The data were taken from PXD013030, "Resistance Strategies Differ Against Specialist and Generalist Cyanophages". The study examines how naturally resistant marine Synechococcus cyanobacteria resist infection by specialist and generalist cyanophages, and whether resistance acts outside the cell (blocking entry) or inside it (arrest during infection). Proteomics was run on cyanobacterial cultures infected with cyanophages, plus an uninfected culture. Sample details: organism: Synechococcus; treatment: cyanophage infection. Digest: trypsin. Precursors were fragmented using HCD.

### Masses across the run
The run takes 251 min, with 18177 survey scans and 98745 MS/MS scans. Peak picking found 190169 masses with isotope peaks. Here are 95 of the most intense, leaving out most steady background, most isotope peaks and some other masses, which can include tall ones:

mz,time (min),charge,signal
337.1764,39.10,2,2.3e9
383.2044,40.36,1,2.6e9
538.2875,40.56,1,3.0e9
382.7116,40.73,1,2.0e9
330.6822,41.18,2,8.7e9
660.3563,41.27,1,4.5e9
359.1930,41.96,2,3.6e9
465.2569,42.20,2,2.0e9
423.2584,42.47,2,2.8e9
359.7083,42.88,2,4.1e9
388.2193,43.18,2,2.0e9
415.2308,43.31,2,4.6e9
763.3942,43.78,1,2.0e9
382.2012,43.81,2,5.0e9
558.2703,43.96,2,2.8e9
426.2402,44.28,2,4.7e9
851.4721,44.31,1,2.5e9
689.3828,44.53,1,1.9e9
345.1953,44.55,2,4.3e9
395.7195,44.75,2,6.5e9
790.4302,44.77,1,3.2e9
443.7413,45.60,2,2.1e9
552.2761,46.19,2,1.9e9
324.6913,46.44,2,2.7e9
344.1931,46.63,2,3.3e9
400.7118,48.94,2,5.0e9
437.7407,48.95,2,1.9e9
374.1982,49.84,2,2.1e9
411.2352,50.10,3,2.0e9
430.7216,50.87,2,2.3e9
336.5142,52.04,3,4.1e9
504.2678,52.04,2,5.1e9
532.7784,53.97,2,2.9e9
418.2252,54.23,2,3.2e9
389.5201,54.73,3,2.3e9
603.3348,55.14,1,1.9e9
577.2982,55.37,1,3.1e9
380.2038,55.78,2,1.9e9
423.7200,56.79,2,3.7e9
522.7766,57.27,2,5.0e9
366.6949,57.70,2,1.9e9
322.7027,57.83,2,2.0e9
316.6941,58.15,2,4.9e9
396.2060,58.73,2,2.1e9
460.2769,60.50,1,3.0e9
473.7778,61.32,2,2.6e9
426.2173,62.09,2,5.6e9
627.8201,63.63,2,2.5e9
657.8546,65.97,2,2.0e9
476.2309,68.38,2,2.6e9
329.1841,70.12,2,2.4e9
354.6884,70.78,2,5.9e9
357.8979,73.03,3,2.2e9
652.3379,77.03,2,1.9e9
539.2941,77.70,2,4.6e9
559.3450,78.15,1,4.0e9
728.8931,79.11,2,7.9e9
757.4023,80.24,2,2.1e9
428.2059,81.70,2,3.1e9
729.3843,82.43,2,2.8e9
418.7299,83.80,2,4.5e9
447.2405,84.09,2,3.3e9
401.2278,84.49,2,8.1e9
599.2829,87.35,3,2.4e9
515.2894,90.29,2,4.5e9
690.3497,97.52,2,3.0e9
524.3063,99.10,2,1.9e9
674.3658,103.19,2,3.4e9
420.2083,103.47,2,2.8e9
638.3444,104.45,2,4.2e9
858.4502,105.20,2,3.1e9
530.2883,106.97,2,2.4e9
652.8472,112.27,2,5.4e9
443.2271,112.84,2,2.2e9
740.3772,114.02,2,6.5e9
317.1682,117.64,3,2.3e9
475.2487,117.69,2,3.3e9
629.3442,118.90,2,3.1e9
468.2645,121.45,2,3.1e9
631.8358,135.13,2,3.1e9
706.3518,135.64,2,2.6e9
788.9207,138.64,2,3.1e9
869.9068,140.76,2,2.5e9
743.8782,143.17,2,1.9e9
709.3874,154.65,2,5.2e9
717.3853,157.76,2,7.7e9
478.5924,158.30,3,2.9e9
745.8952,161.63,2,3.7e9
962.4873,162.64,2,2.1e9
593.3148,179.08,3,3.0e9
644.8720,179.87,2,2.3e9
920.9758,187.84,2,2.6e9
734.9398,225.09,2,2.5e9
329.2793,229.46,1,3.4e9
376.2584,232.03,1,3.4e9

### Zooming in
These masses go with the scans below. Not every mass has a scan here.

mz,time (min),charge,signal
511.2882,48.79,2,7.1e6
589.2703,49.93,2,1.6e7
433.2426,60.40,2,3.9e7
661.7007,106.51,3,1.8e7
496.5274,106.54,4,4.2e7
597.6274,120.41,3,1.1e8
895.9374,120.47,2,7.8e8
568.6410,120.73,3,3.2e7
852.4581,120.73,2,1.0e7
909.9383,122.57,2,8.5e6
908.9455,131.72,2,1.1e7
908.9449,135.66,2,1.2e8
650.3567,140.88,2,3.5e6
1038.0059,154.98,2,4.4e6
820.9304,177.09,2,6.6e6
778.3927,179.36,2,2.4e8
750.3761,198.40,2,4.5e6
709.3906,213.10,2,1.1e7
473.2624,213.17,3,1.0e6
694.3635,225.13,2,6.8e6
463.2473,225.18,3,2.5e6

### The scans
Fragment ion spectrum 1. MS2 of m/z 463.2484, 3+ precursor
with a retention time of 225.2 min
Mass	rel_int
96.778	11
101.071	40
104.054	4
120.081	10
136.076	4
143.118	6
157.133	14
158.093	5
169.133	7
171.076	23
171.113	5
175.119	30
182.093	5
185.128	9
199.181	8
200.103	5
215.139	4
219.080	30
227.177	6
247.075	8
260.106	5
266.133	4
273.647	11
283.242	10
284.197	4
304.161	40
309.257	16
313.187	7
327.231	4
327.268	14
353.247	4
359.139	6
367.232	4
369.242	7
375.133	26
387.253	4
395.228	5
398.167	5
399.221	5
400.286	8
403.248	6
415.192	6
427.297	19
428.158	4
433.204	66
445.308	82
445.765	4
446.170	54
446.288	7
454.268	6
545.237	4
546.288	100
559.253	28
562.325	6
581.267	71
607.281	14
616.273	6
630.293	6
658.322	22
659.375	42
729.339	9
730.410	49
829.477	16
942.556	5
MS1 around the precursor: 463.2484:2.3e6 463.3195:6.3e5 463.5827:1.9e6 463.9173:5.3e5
Best hit: DMQAIVALLEER
Estimated confidence: near certain, 99%
Fragment annotation: 101.071 imm Q; 104.054 imm M; 143.118 VA-CO internal; 157.133 AI-CO internal; 158.093 y1-NH3; 171.113 VA internal; 175.119 y1; 185.128 AI internal; 199.181 LL-CO internal; 200.103 QA internal; 219.080 a2; 227.177 LL internal; 247.075 b2; 260.106 MQ internal; 273.647 y4²⁺; 284.197 AIV internal; 304.161 y2; 313.187 QAI internal; 375.133 b3; 415.192 y3-H2O; 428.158 b4-H2O; 433.204 y3; 446.170 b4; 546.288 y4; 559.253 b5; 562.325 y10-H2O²⁺; 658.322 b6; 659.375 y5; 730.410 y6; 829.477 y7; 942.556 y8

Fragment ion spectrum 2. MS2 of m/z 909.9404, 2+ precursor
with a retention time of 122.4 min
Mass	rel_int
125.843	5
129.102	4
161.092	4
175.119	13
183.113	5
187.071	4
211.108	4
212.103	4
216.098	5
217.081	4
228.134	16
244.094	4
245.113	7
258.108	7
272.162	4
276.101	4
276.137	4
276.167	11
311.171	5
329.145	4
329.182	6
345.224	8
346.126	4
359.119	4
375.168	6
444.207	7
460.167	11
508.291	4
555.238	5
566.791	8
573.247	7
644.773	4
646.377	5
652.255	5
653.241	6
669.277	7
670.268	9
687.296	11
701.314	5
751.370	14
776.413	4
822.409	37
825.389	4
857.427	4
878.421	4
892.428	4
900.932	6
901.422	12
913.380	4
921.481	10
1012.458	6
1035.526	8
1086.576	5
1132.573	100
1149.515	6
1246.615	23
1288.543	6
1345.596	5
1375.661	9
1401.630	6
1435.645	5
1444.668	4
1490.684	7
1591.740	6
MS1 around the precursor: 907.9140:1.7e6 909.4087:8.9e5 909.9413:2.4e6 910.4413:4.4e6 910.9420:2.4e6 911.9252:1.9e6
Best hit: LNTDENPNVAS(+27.99)QYGIR
Estimated confidence: very likely, 85%
Fragment annotation: 175.119 y1; 187.071 AS(+27.99) internal; 211.108 b2-NH3; 212.103 NP internal; 216.098 NT internal; 217.081 TD internal; 228.134 b2; 244.094 EN internal; 311.171 b3-H2O; 329.182 b3; 345.224 y3; 346.126 TDE internal; 359.119 DEN internal; 444.207 b4; 460.167 NTDE internal; 508.291 y4; 555.238 b5-H2O; 566.791 y10²⁺; 573.247 b5; 669.277 b6-H2O; 670.268 b6-NH3; 687.296 b6; 751.370 y6; 822.409 y7; 900.932 parent-H2O²⁺; 901.422 parent-NH3²⁺; 921.481 y8; 1035.526 y9; 1132.573 y10; 1246.615 y11; 1375.661 y12; 1490.684 y13; 1591.740 y14

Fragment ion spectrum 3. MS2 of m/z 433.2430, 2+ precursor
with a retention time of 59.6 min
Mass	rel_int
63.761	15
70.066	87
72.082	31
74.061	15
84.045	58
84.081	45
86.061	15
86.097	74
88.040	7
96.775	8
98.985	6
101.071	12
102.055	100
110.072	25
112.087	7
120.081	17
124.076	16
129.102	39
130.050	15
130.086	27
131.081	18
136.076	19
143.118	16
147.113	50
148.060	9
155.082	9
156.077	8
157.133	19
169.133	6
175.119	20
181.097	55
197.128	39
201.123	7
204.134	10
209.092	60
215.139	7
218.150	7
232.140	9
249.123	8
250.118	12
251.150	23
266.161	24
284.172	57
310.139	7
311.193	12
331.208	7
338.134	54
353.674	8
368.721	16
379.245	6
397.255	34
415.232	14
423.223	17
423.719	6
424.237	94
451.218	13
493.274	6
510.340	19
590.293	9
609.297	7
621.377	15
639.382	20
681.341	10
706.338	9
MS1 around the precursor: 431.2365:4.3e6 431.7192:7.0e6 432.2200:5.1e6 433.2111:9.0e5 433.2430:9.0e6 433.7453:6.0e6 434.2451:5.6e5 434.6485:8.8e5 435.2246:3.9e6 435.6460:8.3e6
Best hit: EPELLHK
Estimated confidence: near certain, 99%
Fragment annotation: 70.066 imm P; 84.045 imm E-H2O; 84.081 imm K-NH3; 86.097 imm L/I; 102.055 a1; 110.072 imm H; 129.102 y1-H2O; 130.086 y1-NH3; 147.113 y1; 209.092 b2-H2O; 251.150 LH internal; 266.161 y2-H2O; 284.172 y2; 338.134 b3-H2O; 368.721 y6²⁺; 379.245 y3-H2O; 397.255 y3; 424.237 parent-H2O²⁺; 451.218 b4-H2O; 493.274 ELLH internal; 510.340 y4; 621.377 y5-H2O; 639.382 y5

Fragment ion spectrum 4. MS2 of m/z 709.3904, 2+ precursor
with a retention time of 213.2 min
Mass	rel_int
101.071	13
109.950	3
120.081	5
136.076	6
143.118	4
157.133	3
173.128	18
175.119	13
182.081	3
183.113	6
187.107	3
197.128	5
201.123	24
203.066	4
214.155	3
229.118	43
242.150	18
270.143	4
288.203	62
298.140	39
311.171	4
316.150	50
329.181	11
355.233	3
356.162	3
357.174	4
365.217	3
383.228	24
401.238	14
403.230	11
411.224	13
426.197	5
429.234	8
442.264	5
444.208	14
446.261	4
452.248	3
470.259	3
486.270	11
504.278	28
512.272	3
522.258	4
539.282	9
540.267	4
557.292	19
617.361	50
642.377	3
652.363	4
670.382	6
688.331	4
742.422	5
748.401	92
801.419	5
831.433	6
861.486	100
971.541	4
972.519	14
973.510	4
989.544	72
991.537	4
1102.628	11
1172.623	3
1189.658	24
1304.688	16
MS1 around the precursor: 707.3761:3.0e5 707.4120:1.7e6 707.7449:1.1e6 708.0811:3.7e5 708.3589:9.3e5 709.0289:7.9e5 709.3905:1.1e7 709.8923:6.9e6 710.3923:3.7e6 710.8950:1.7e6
Best hit: IDSLQLMLTDLR
Estimated confidence: near certain, 99%
Fragment annotation: 101.071 imm Q; 175.119 y1; 201.123 a2; 203.066 DS internal; 214.155 LQ-CO internal; 229.118 b2; 242.150 LQ internal; 288.203 y2; 298.140 b3-H2O; 311.171 SLQ-H2O internal; 316.150 b3; 329.181 SLQ internal; 355.233 LQL internal; 401.238 a4; 403.230 y3; 411.224 b4-H2O; 429.234 b4; 442.264 SLQL internal; 444.208 DSLQ internal; 486.270 y4-H2O; 504.278 y4; 539.282 b5-H2O; 540.267 b5-NH3; 557.292 b5; 617.361 y5; 642.377 a6; 652.363 b6-H2O; 670.382 b6; 748.401 y6; 801.419 b7; 861.486 y7; 971.541 y8-H2O; 972.519 y8-NH3; 989.544 y8; 1102.628 y9; 1172.623 y10-NH3; 1189.658 y10; 1304.688 y11

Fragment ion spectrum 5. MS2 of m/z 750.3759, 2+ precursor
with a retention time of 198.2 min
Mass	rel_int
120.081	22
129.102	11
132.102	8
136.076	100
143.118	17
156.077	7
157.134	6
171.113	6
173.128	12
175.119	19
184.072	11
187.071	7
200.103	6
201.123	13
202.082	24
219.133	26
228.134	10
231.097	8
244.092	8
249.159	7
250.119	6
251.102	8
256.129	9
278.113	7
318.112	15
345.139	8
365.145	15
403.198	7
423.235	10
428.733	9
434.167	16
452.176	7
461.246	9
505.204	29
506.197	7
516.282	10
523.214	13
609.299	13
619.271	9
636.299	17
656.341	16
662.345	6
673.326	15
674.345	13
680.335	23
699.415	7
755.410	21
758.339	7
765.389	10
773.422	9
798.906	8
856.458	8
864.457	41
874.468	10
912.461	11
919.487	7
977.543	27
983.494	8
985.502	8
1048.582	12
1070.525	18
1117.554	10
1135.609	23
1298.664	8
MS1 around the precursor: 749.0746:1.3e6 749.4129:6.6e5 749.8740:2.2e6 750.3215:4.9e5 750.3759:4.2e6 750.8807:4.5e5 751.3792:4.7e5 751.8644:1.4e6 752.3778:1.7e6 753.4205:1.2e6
Best hit: (+57.02)-SGYSALIAAADTFR
Estimated confidence: likely, 70%
Fragment annotation: 120.081 imm F; 136.076 imm Y; 175.119 y1; 184.072 b2-H2O; 187.071 AD internal; 202.082 b2; 251.102 YS internal; 365.145 b3; 423.235 y3; 434.167 b4-H2O; 452.176 b4; 505.204 b5-H2O; 516.282 y10-NH3²⁺; 523.214 b5; 609.299 y5; 636.299 b6; 680.335 y6; 864.457 y8; 977.543 y9; 1048.582 y10; 1135.609 y11; 1298.664 y12

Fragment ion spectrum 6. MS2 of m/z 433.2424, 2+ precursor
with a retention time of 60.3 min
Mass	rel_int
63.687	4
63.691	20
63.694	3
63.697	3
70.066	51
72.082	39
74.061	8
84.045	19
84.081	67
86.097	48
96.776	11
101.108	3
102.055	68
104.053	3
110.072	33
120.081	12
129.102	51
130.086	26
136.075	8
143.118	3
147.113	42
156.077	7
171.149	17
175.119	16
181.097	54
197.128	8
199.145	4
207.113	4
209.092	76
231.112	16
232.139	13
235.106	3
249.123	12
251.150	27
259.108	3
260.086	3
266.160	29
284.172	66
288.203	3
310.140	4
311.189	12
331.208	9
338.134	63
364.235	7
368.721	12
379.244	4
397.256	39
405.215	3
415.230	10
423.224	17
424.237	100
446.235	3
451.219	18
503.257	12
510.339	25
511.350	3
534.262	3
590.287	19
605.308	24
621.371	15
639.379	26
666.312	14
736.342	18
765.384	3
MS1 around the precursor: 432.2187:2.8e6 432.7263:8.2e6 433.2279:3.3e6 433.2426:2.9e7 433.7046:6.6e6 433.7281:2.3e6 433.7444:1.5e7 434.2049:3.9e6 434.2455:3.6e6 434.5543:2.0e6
The same precursor as scan 3. The peaks in common include scan 3's y1, y2, y3, y4, y5 and y6²⁺.
Best hit: EPELLHK
Estimated confidence: near certain, 99%
Fragment annotation: 70.066 imm P; 84.045 imm E-H2O; 84.081 imm K-NH3; 86.097 imm L/I; 101.108 imm K; 102.055 a1; 110.072 imm H; 129.102 y1-H2O; 130.086 y1-NH3; 147.113 y1; 209.092 b2-H2O; 251.150 LH internal; 266.160 y2-H2O; 284.172 y2; 311.189 y5-H2O²⁺; 338.134 b3-H2O; 364.235 LLH internal; 368.721 y6²⁺; 379.244 y3-H2O; 397.256 y3; 424.237 parent-H2O²⁺; 451.219 b4-H2O; 510.339 y4; 621.371 y5-H2O; 639.379 y5

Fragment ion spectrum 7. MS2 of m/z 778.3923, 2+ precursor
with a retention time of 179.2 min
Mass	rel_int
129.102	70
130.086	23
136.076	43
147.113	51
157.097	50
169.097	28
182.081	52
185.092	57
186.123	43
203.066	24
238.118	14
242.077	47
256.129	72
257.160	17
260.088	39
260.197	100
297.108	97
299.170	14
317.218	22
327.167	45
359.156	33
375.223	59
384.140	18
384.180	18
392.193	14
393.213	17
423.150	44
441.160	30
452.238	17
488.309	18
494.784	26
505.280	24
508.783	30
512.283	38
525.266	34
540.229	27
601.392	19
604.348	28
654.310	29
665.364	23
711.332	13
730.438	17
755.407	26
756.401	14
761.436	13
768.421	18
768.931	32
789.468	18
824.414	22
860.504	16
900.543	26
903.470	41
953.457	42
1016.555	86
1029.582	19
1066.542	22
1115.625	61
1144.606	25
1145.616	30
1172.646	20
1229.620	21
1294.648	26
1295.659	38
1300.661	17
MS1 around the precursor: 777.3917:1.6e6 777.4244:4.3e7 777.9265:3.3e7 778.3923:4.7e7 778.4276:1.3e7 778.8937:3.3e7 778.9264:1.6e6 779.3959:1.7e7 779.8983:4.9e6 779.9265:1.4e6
Best hit: SPAAGKPFFLVGSDY
Estimated confidence: near certain, 99%
Fragment annotation: 136.076 imm Y; 157.097 a2; 169.097 PA internal; 182.081 y1; 185.092 b2; 186.123 GK internal; 203.066 SD internal; 238.118 b3-H2O; 242.077 GSD-H2O internal; 256.129 b3; 257.160 AGK internal; 260.088 GSD internal; 297.108 y2; 299.170 a4; 327.167 b4; 359.156 VGSD internal; 384.140 y3; 392.193 PFF internal; 423.150 y4-H2O; 441.160 y4; 452.238 b9²⁺; 505.280 PFFL internal; 508.783 b10²⁺; 512.283 b6; 540.229 y5; 604.348 PFFLV internal; 756.401 b8; 903.470 b9; 1016.555 b10; 1115.625 b11; 1172.646 b12; 1229.620 y11; 1300.661 y12

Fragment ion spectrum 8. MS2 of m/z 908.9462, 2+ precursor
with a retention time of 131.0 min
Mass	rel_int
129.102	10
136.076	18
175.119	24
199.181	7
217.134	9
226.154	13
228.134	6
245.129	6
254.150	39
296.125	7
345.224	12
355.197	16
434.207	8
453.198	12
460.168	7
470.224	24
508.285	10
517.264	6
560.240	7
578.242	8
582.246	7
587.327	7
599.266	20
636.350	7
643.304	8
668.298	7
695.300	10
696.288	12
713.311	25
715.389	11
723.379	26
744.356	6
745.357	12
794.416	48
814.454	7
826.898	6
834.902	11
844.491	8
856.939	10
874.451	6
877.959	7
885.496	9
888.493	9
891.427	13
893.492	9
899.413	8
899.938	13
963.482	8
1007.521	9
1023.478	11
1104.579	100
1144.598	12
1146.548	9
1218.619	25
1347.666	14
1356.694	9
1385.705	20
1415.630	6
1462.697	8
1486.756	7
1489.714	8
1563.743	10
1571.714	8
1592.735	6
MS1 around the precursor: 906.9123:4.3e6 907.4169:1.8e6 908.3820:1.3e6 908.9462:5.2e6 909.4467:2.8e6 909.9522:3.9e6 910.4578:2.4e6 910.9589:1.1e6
Relative to scan 2, this peptide measures about 1.99 Da lighter. Shared peaks include that scan's y1, y3 and y4.
Best hit: (+26.02)-LNTDENPNVASQYGIR
Estimated confidence: likely, 80%
Fragment annotation: 136.076 imm Y; 175.119 y1; 226.154 a2; 254.150 b2; 345.224 y3; 355.197 b3; 453.198 b4-NH3; 460.168 NTDE internal; 470.224 b4; 508.285 y4; 582.246 b5-NH3; 599.266 b5; 636.350 y5; 695.300 b6-H2O; 696.288 b6-NH3; 713.311 b6; 723.379 y6; 794.416 y7; 893.492 y8; 899.938 parent-H2O²⁺; 1007.521 y9; 1023.478 b9; 1104.579 y10; 1218.619 y11; 1347.666 y12; 1462.697 y13; 1563.743 y14

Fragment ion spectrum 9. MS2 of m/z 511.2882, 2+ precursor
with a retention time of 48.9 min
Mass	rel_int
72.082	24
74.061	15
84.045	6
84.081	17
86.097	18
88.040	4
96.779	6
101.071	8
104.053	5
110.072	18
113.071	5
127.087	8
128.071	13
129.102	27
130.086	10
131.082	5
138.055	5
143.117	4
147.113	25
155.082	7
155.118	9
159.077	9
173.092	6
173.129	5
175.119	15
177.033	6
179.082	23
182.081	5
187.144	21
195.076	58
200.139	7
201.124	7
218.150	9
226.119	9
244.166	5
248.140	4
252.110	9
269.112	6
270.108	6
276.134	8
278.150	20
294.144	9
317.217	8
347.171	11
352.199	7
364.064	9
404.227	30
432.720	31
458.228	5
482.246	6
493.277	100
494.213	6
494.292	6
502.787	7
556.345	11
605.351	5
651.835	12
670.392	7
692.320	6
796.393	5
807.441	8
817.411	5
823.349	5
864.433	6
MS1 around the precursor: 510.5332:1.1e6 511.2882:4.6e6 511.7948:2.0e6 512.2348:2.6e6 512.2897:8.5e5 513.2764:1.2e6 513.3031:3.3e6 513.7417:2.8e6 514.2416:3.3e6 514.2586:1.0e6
Best hit: TIHNPNVVK
Estimated confidence: very likely, 90%
Fragment annotation: 72.082 imm V; 74.061 a1; 84.081 imm K-NH3; 86.097 imm L/I; 110.072 imm H; 129.102 y1-H2O; 130.086 y1-NH3; 147.113 y1; 187.144 a2; 352.199 b3; 404.227 y7²⁺; 556.345 y5; 670.392 y6; 807.441 y7

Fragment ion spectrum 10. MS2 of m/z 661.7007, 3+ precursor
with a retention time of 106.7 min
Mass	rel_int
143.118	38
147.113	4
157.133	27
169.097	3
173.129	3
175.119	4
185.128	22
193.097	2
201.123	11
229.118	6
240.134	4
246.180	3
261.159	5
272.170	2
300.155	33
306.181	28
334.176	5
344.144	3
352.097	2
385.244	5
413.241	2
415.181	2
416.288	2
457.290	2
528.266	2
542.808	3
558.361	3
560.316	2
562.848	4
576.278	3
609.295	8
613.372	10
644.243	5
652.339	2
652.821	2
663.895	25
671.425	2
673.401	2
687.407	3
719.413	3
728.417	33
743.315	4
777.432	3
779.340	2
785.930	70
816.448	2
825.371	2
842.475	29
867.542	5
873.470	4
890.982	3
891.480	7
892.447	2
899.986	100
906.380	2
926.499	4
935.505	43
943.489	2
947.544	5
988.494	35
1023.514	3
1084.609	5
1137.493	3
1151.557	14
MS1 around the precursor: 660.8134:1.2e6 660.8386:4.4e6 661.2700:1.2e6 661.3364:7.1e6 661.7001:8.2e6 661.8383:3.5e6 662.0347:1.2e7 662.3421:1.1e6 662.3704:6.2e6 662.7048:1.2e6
Best hit: LADLDETTTRPVTLGKPR
Estimated confidence: near certain, 99%
Fragment annotation: 157.133 a2; 173.129 VT-CO internal; 175.119 y1; 185.128 b2; 201.123 VT internal; 229.118 DL internal; 272.170 y2; 300.155 b3; 344.144 DLD internal; 385.244 a4; 413.241 b4; 415.181 ADLD internal; 457.290 y4; 528.266 b5; 562.848 y10²⁺; 613.372 y11²⁺; 663.895 y12²⁺; 671.425 y6; 719.413 y13-H2O²⁺; 728.417 y13²⁺; 785.930 y14²⁺; 842.475 y15²⁺; 867.542 y8; 890.982 y16-H2O²⁺; 891.480 y16-NH3²⁺; 899.986 y16²⁺; 926.499 y17-H2O²⁺; 935.505 y17²⁺

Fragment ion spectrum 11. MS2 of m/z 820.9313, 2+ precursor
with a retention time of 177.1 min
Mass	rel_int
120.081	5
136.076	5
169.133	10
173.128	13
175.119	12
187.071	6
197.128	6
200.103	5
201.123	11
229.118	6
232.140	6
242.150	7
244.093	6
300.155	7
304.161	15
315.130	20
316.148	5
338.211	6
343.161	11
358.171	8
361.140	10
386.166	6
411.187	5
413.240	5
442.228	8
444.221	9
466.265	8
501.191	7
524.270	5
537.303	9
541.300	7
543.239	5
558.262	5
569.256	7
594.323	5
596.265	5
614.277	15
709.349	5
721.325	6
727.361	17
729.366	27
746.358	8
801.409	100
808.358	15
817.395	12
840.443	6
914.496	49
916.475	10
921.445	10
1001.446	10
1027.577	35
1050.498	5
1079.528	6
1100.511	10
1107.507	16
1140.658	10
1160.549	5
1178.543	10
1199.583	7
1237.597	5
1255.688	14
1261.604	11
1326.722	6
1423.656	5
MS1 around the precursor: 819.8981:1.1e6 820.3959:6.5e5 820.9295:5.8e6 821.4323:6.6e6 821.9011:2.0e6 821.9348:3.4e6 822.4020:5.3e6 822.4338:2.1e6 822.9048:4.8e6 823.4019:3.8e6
Best hit: ADQADLLLPLTADER
Estimated confidence: near certain, 99%
Fragment annotation: 175.119 y1; 187.071 b2; 200.103 QA internal; 244.093 DQ internal; 300.155 ADL internal; 304.161 y2; 315.130 b3; 358.171 a4; 386.166 b4; 413.240 ADLL internal; 501.191 b5; 596.265 b6-H2O; 614.277 b6; 709.349 b7-H2O; 727.361 b7; 801.409 y7; 840.443 b8; 914.496 y8; 1027.577 y9; 1140.658 y10; 1255.688 y11; 1326.722 y12
Looks chimeric with: DLNVVVSELEAC(+57.02)HR, charge 2, m/z 820.91; its peaks: 229.118 b2; 343.161 b3; 442.228 b4; 541.300 b5; 1001.446 y8; 1100.511 y9; 1199.583 y10

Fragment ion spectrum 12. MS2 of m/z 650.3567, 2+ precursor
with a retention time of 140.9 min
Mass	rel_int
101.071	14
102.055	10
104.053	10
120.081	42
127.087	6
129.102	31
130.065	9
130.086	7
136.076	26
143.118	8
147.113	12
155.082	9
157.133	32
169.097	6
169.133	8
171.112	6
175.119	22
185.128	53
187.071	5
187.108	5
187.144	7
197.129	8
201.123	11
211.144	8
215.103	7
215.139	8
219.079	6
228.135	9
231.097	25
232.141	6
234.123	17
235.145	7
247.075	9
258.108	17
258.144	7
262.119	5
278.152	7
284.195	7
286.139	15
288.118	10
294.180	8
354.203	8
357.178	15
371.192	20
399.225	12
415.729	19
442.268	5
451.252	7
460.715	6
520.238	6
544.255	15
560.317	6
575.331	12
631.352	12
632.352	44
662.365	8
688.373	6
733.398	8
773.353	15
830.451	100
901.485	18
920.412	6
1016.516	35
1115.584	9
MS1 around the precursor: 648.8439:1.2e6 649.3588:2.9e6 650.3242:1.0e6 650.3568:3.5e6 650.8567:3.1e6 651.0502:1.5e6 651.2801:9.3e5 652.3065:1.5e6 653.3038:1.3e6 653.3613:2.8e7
Best hit: ALVDAPASPFVGR
Estimated confidence: near certain, 99%
Fragment annotation: 120.081 imm F; 157.133 a2; 169.097 AP internal; 175.119 y1; 185.128 b2; 187.071 DA internal; 187.108 VD-CO internal; 215.103 VD internal; 232.141 y2; 284.195 b3; 286.139 VDA internal; 399.225 b4; 415.729 y8²⁺; 451.252 y9²⁺; 575.331 y5; 662.365 y6; 733.398 y7; 830.451 y8; 901.485 y9; 1016.516 y10; 1115.584 y11

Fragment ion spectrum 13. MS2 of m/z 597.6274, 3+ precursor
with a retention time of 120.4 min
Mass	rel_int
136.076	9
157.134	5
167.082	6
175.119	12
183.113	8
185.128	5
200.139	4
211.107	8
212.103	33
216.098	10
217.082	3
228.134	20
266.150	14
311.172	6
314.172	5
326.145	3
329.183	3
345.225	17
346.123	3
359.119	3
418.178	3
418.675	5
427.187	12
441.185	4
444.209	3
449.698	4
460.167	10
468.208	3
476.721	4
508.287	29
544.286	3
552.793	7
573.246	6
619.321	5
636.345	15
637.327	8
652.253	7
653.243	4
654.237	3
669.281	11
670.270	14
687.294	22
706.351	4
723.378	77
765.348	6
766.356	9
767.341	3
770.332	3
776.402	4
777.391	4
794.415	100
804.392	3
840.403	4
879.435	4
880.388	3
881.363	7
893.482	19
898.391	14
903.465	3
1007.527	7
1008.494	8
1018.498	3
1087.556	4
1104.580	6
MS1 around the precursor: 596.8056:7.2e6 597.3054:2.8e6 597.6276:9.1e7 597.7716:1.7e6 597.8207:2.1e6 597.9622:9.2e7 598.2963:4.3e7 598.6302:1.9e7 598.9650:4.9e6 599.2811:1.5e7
Compared with scan 2, the neutral mass is about 28.01 Da lighter. The peaks in common include scan 2's b2, b3, b4, b5, b6, y1, y3 and y4. Shifted by that mass: scan 2's y6 to 723.378, y7 to 794.415, y8 to 893.482, y9 to 1007.527, y10 to 1104.580.
Best hit: LNTDENPNVASQYGIR
Estimated confidence: near certain, 99%
Fragment annotation: 136.076 imm Y; 175.119 y1; 200.139 a2; 211.107 b2-NH3; 212.103 NP internal; 216.098 NT internal; 217.082 TD internal; 228.134 b2; 311.172 b3-H2O; 326.145 NPN internal; 329.183 b3; 345.225 y3; 346.123 TDE internal; 359.119 DEN internal; 427.187 b4-NH3; 444.209 b4; 460.167 NTDE internal; 508.287 y4; 552.793 y10²⁺; 573.246 b5; 619.321 y5-NH3; 636.345 y5; 669.281 b6-H2O; 670.270 b6-NH3; 687.294 b6; 706.351 y6-NH3; 723.378 y6; 776.402 y7-H2O; 777.391 y7-NH3; 794.415 y7; 881.363 b8-NH3; 893.482 y8; 898.391 b8; 1007.527 y9; 1087.556 y10-NH3; 1104.580 y10

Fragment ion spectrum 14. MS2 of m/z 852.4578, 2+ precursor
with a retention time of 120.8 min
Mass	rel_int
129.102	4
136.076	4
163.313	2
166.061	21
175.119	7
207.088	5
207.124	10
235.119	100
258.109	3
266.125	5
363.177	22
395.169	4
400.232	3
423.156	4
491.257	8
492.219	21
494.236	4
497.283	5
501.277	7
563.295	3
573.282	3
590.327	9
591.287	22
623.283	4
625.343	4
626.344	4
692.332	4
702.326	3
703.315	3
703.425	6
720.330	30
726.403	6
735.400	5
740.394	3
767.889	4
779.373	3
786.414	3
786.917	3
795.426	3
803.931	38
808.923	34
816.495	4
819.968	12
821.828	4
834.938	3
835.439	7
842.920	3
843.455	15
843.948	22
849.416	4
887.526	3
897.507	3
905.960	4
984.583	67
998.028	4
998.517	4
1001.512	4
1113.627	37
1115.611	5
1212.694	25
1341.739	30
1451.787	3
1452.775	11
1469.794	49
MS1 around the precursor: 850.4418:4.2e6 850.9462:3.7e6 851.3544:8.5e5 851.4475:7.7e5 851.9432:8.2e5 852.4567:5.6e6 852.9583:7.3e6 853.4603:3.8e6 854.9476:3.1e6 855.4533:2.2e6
Best hit: PHQEVEPALIVSGATR
Estimated confidence: near certain, 99%
Fragment annotation: 175.119 y1; 207.124 a2; 235.119 b2; 258.109 QE internal; 266.125 HQ internal; 363.177 b3; 395.169 HQE internal; 491.257 y5; 492.219 b4; 494.236 HQEV internal; 563.295 a5; 573.282 b5-H2O; 590.327 y6; 591.287 b5; 692.332 a6; 702.326 b6-H2O; 720.330 b6; 726.403 y14-H2O²⁺; 735.400 y14²⁺; 803.931 y15²⁺; 816.495 y8; 843.455 parent-H2O²⁺; 843.948 parent-NH3²⁺; 887.526 y9; 984.583 y10; 1001.512 b9; 1113.627 y11; 1212.694 y12; 1341.739 y13; 1451.787 y14-H2O; 1452.775 y14-NH3; 1469.794 y14

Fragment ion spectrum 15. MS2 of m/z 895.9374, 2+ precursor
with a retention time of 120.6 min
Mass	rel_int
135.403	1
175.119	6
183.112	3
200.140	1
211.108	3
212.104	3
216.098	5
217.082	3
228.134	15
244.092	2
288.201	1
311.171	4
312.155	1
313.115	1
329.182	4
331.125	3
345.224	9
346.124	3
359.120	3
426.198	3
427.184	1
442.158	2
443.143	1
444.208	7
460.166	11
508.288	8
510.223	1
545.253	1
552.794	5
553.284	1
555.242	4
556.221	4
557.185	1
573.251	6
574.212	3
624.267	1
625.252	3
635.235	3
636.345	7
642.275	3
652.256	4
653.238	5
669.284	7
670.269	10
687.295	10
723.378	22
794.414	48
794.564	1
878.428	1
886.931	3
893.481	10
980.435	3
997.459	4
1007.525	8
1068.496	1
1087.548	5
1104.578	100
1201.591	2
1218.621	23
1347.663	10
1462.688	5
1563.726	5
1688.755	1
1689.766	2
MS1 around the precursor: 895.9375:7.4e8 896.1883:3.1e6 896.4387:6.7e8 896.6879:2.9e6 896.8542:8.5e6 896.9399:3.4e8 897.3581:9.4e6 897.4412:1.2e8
Same neutral mass as scan 13, in a different charge state and at about the same time. The peaks in common include that scan's y4, y5, y6, y7, y8, y9, y10 and y10²⁺.
Best hit: LNTDENPNVASQYGIR
Estimated confidence: near certain, 99%
Fragment annotation: 175.119 y1; 200.140 a2; 211.108 b2-NH3; 212.104 NP internal; 216.098 NT internal; 217.082 TD internal; 228.134 b2; 244.092 EN internal; 288.201 y2; 311.171 b3-H2O; 312.155 b3-NH3; 313.115 NTD-H2O internal; 329.182 b3; 331.125 NTD internal; 345.224 y3; 346.124 TDE internal; 359.120 DEN internal; 426.198 b4-H2O; 427.184 b4-NH3; 444.208 b4; 460.166 NTDE internal; 508.288 y4; 545.253 a5; 552.794 y10²⁺; 555.242 b5-H2O; 556.221 b5-NH3; 573.251 b5; 636.345 y5; 669.284 b6-H2O; 670.269 b6-NH3; 687.295 b6; 723.378 y6; 794.414 y7; 886.931 parent-H2O²⁺; 893.481 y8; 980.435 b9-NH3; 997.459 b9; 1007.525 y9; 1068.496 b10; 1087.548 y10-NH3; 1104.578 y10; 1201.591 y11-NH3; 1218.621 y11; 1347.663 y12; 1462.688 y13; 1563.726 y14

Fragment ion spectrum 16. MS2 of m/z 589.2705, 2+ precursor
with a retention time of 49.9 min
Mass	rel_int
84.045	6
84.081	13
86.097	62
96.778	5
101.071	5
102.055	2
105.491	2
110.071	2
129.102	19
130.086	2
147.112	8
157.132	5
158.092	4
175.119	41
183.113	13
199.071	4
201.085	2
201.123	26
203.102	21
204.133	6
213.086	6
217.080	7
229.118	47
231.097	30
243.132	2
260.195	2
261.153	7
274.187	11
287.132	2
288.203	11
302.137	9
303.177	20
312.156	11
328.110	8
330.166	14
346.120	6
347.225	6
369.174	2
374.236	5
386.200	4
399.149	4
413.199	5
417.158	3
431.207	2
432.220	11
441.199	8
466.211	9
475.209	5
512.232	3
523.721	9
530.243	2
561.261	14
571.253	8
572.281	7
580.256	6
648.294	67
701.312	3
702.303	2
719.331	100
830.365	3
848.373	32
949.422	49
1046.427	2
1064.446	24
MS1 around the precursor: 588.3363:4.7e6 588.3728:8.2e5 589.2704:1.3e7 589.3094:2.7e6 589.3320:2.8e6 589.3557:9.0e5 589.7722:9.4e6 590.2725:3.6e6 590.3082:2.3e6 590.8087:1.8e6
Best hit: LDTEASEEQR
Estimated confidence: near certain, 99%
Fragment annotation: 84.045 imm E-H2O; 86.097 imm L/I; 101.071 imm Q; 102.055 imm E; 158.092 y1-NH3; 175.119 y1; 199.071 DT-H2O internal; 201.085 EA internal; 201.123 a2; 203.102 TE-CO internal; 213.086 TE-H2O internal; 217.080 DT internal; 229.118 b2; 231.097 TE internal; 302.137 TEA internal; 303.177 y2; 312.156 b3-H2O; 330.166 b3; 417.158 DTEA internal; 432.220 y3; 441.199 b4-H2O; 466.211 y8-H2O²⁺; 475.209 y8²⁺; 512.232 b5-H2O; 523.721 y9-H2O²⁺; 530.243 b5; 561.261 y4; 648.294 y5; 702.303 y6-NH3; 719.331 y6; 830.365 y7-H2O; 848.373 y7; 949.422 y8; 1046.427 y9-H2O; 1064.446 y9

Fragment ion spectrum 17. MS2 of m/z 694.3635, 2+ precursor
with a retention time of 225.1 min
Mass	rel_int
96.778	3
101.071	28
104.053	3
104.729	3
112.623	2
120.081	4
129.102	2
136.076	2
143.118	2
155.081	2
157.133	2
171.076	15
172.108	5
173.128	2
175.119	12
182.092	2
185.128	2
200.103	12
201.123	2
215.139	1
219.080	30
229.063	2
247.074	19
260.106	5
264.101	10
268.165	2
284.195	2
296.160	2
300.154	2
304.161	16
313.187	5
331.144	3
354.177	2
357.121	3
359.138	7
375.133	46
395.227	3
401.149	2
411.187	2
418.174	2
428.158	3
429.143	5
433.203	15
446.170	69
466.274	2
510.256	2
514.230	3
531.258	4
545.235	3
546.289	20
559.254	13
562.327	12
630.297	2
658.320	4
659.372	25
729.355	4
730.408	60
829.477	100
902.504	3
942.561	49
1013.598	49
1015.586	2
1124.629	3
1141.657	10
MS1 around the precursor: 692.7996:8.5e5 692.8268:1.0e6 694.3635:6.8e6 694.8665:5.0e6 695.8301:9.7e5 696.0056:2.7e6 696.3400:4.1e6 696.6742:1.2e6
Same neutral mass as scan 1, at another charge and at about the same time. Recurring here: that scan's y1, y2, y3, y4, y5, y6, y7 and y8.
Best hit: DMQAIVALLEER
Estimated confidence: near certain, 99%
Fragment annotation: 101.071 imm Q; 104.053 imm M; 157.133 AI-CO internal; 172.108 QA-CO internal; 175.119 y1; 185.128 AI internal; 200.103 QA internal; 219.080 a2; 229.063 b2-H2O; 247.074 b2; 260.106 MQ internal; 284.195 AIV internal; 304.161 y2; 313.187 QAI internal; 331.144 MQA internal; 357.121 b3-H2O; 375.133 b3; 418.174 a4; 428.158 b4-H2O; 429.143 b4-NH3; 433.203 y3; 446.170 b4; 531.258 a5; 546.289 y4; 559.254 b5; 562.327 y10-H2O²⁺; 658.320 b6; 659.372 y5; 729.355 b7; 730.408 y6; 829.477 y7; 942.561 y8; 1013.598 y9; 1124.629 y10-NH3; 1141.657 y10

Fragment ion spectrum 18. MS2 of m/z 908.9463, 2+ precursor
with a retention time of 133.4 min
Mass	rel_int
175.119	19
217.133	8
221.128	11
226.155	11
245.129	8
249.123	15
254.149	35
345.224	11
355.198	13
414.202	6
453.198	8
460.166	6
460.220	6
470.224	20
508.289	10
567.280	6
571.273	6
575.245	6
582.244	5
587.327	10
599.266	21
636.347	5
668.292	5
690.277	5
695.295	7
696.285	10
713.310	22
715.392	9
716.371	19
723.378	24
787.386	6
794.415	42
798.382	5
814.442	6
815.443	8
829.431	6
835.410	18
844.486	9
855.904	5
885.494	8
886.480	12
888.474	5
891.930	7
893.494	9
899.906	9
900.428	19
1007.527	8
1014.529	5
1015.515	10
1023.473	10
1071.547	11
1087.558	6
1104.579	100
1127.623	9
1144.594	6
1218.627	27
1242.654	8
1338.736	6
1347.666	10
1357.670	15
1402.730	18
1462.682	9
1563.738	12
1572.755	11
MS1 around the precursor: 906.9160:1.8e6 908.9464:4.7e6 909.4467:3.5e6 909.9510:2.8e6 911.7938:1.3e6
Compared with scan 13, the neutral mass is about 26.02 Da heavier. The peaks in common include that scan's y1, y3, y4, y5, y6, y7, y9 and y10. Shifted by that mass: that scan's b2 to 254.149, b3 to 355.198, b4 to 470.224, b5 to 599.266, b6 to 713.310.
Best hit: (+26.02)-LNTDENPNVASQYGIR
Estimated confidence: likely, 75%
Fragment annotation: 175.119 y1; 226.155 a2; 254.149 b2; 345.224 y3; 355.198 b3; 453.198 b4-NH3; 460.166 NTDE internal; 470.224 b4; 508.289 y4; 571.273 a5; 582.244 b5-NH3; 599.266 b5; 636.347 y5; 695.295 b6-H2O; 696.285 b6-NH3; 713.310 b6; 723.378 y6; 794.415 y7; 900.428 parent-NH3²⁺; 1007.527 y9; 1023.473 b9; 1087.558 y10-NH3; 1104.579 y10; 1218.627 y11; 1347.666 y12; 1462.682 y13; 1563.738 y14

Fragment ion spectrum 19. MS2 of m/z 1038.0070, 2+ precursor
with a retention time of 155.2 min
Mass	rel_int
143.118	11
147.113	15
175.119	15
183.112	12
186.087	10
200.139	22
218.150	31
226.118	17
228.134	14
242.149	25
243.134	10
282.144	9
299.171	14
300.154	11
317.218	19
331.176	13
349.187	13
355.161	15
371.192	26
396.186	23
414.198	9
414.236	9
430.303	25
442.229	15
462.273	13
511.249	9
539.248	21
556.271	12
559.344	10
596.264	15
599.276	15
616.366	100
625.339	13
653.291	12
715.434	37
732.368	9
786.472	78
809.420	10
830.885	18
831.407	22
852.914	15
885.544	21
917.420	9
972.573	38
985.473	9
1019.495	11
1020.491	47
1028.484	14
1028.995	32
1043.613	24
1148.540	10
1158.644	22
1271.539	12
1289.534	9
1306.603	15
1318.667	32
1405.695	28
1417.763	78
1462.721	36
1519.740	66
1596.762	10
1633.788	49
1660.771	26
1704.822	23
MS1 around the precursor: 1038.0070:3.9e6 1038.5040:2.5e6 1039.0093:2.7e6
Best hit: AGLEANGGSC(+57.02)DASVAVGELVAK
Estimated confidence: near certain, 99%
Fragment annotation: 147.113 y1; 186.087 AN internal; 200.139 y2-H2O; 218.150 y2; 228.134 AVG internal; 242.149 b3; 243.134 LE internal; 282.144 GLE-H2O internal; 300.154 GLE internal; 317.218 y3; 371.192 b4; 414.236 a5; 430.303 y4; 442.229 b5; 539.248 b6-NH3; 556.271 b6; 559.344 y5; 596.264 b7-NH3; 616.366 y6; 653.291 b8-NH3; 715.434 y7; 786.472 y8; 852.914 y18²⁺; 885.544 y9; 972.573 y10; 1028.995 parent-H2O²⁺; 1043.613 y11; 1158.644 y12; 1271.539 b14-H2O; 1289.534 b14; 1318.667 y13; 1405.695 y14; 1462.721 y15; 1519.740 y16; 1633.788 y17; 1704.822 y18

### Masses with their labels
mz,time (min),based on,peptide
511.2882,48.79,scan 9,TIHNPNVVK
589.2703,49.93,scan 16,LDTEASEEQR
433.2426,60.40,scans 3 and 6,EPELLHK
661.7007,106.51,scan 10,LADLDETTTRPVTLGKPR
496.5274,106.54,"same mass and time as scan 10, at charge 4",LADLDETTTRPVTLGKPR
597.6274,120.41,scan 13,LNTDENPNVASQYGIR
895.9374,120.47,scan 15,LNTDENPNVASQYGIR
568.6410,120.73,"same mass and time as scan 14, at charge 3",PHQEVEPALIVSGATR
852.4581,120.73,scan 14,PHQEVEPALIVSGATR
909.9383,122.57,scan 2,LNTDENPNVAS(+27.99)QYGIR
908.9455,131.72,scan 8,(+26.02)-LNTDENPNVASQYGIR (uncertain)
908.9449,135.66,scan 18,(+26.02)-LNTDENPNVASQYGIR (uncertain)
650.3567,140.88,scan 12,ALVDAPASPFVGR
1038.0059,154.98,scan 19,AGLEANGGSC(+57.02)DASVAVGELVAK
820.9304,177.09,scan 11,ADQADLLLPLTADER
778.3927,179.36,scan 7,SPAAGKPFFLVGSDY
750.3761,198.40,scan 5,(+57.02)-SGYSALIAAADTFR (uncertain)
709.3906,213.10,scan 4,IDSLQLMLTDLR
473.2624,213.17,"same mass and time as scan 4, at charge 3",IDSLQLMLTDLR
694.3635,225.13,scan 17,DMQAIVALLEER
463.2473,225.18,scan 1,DMQAIVALLEER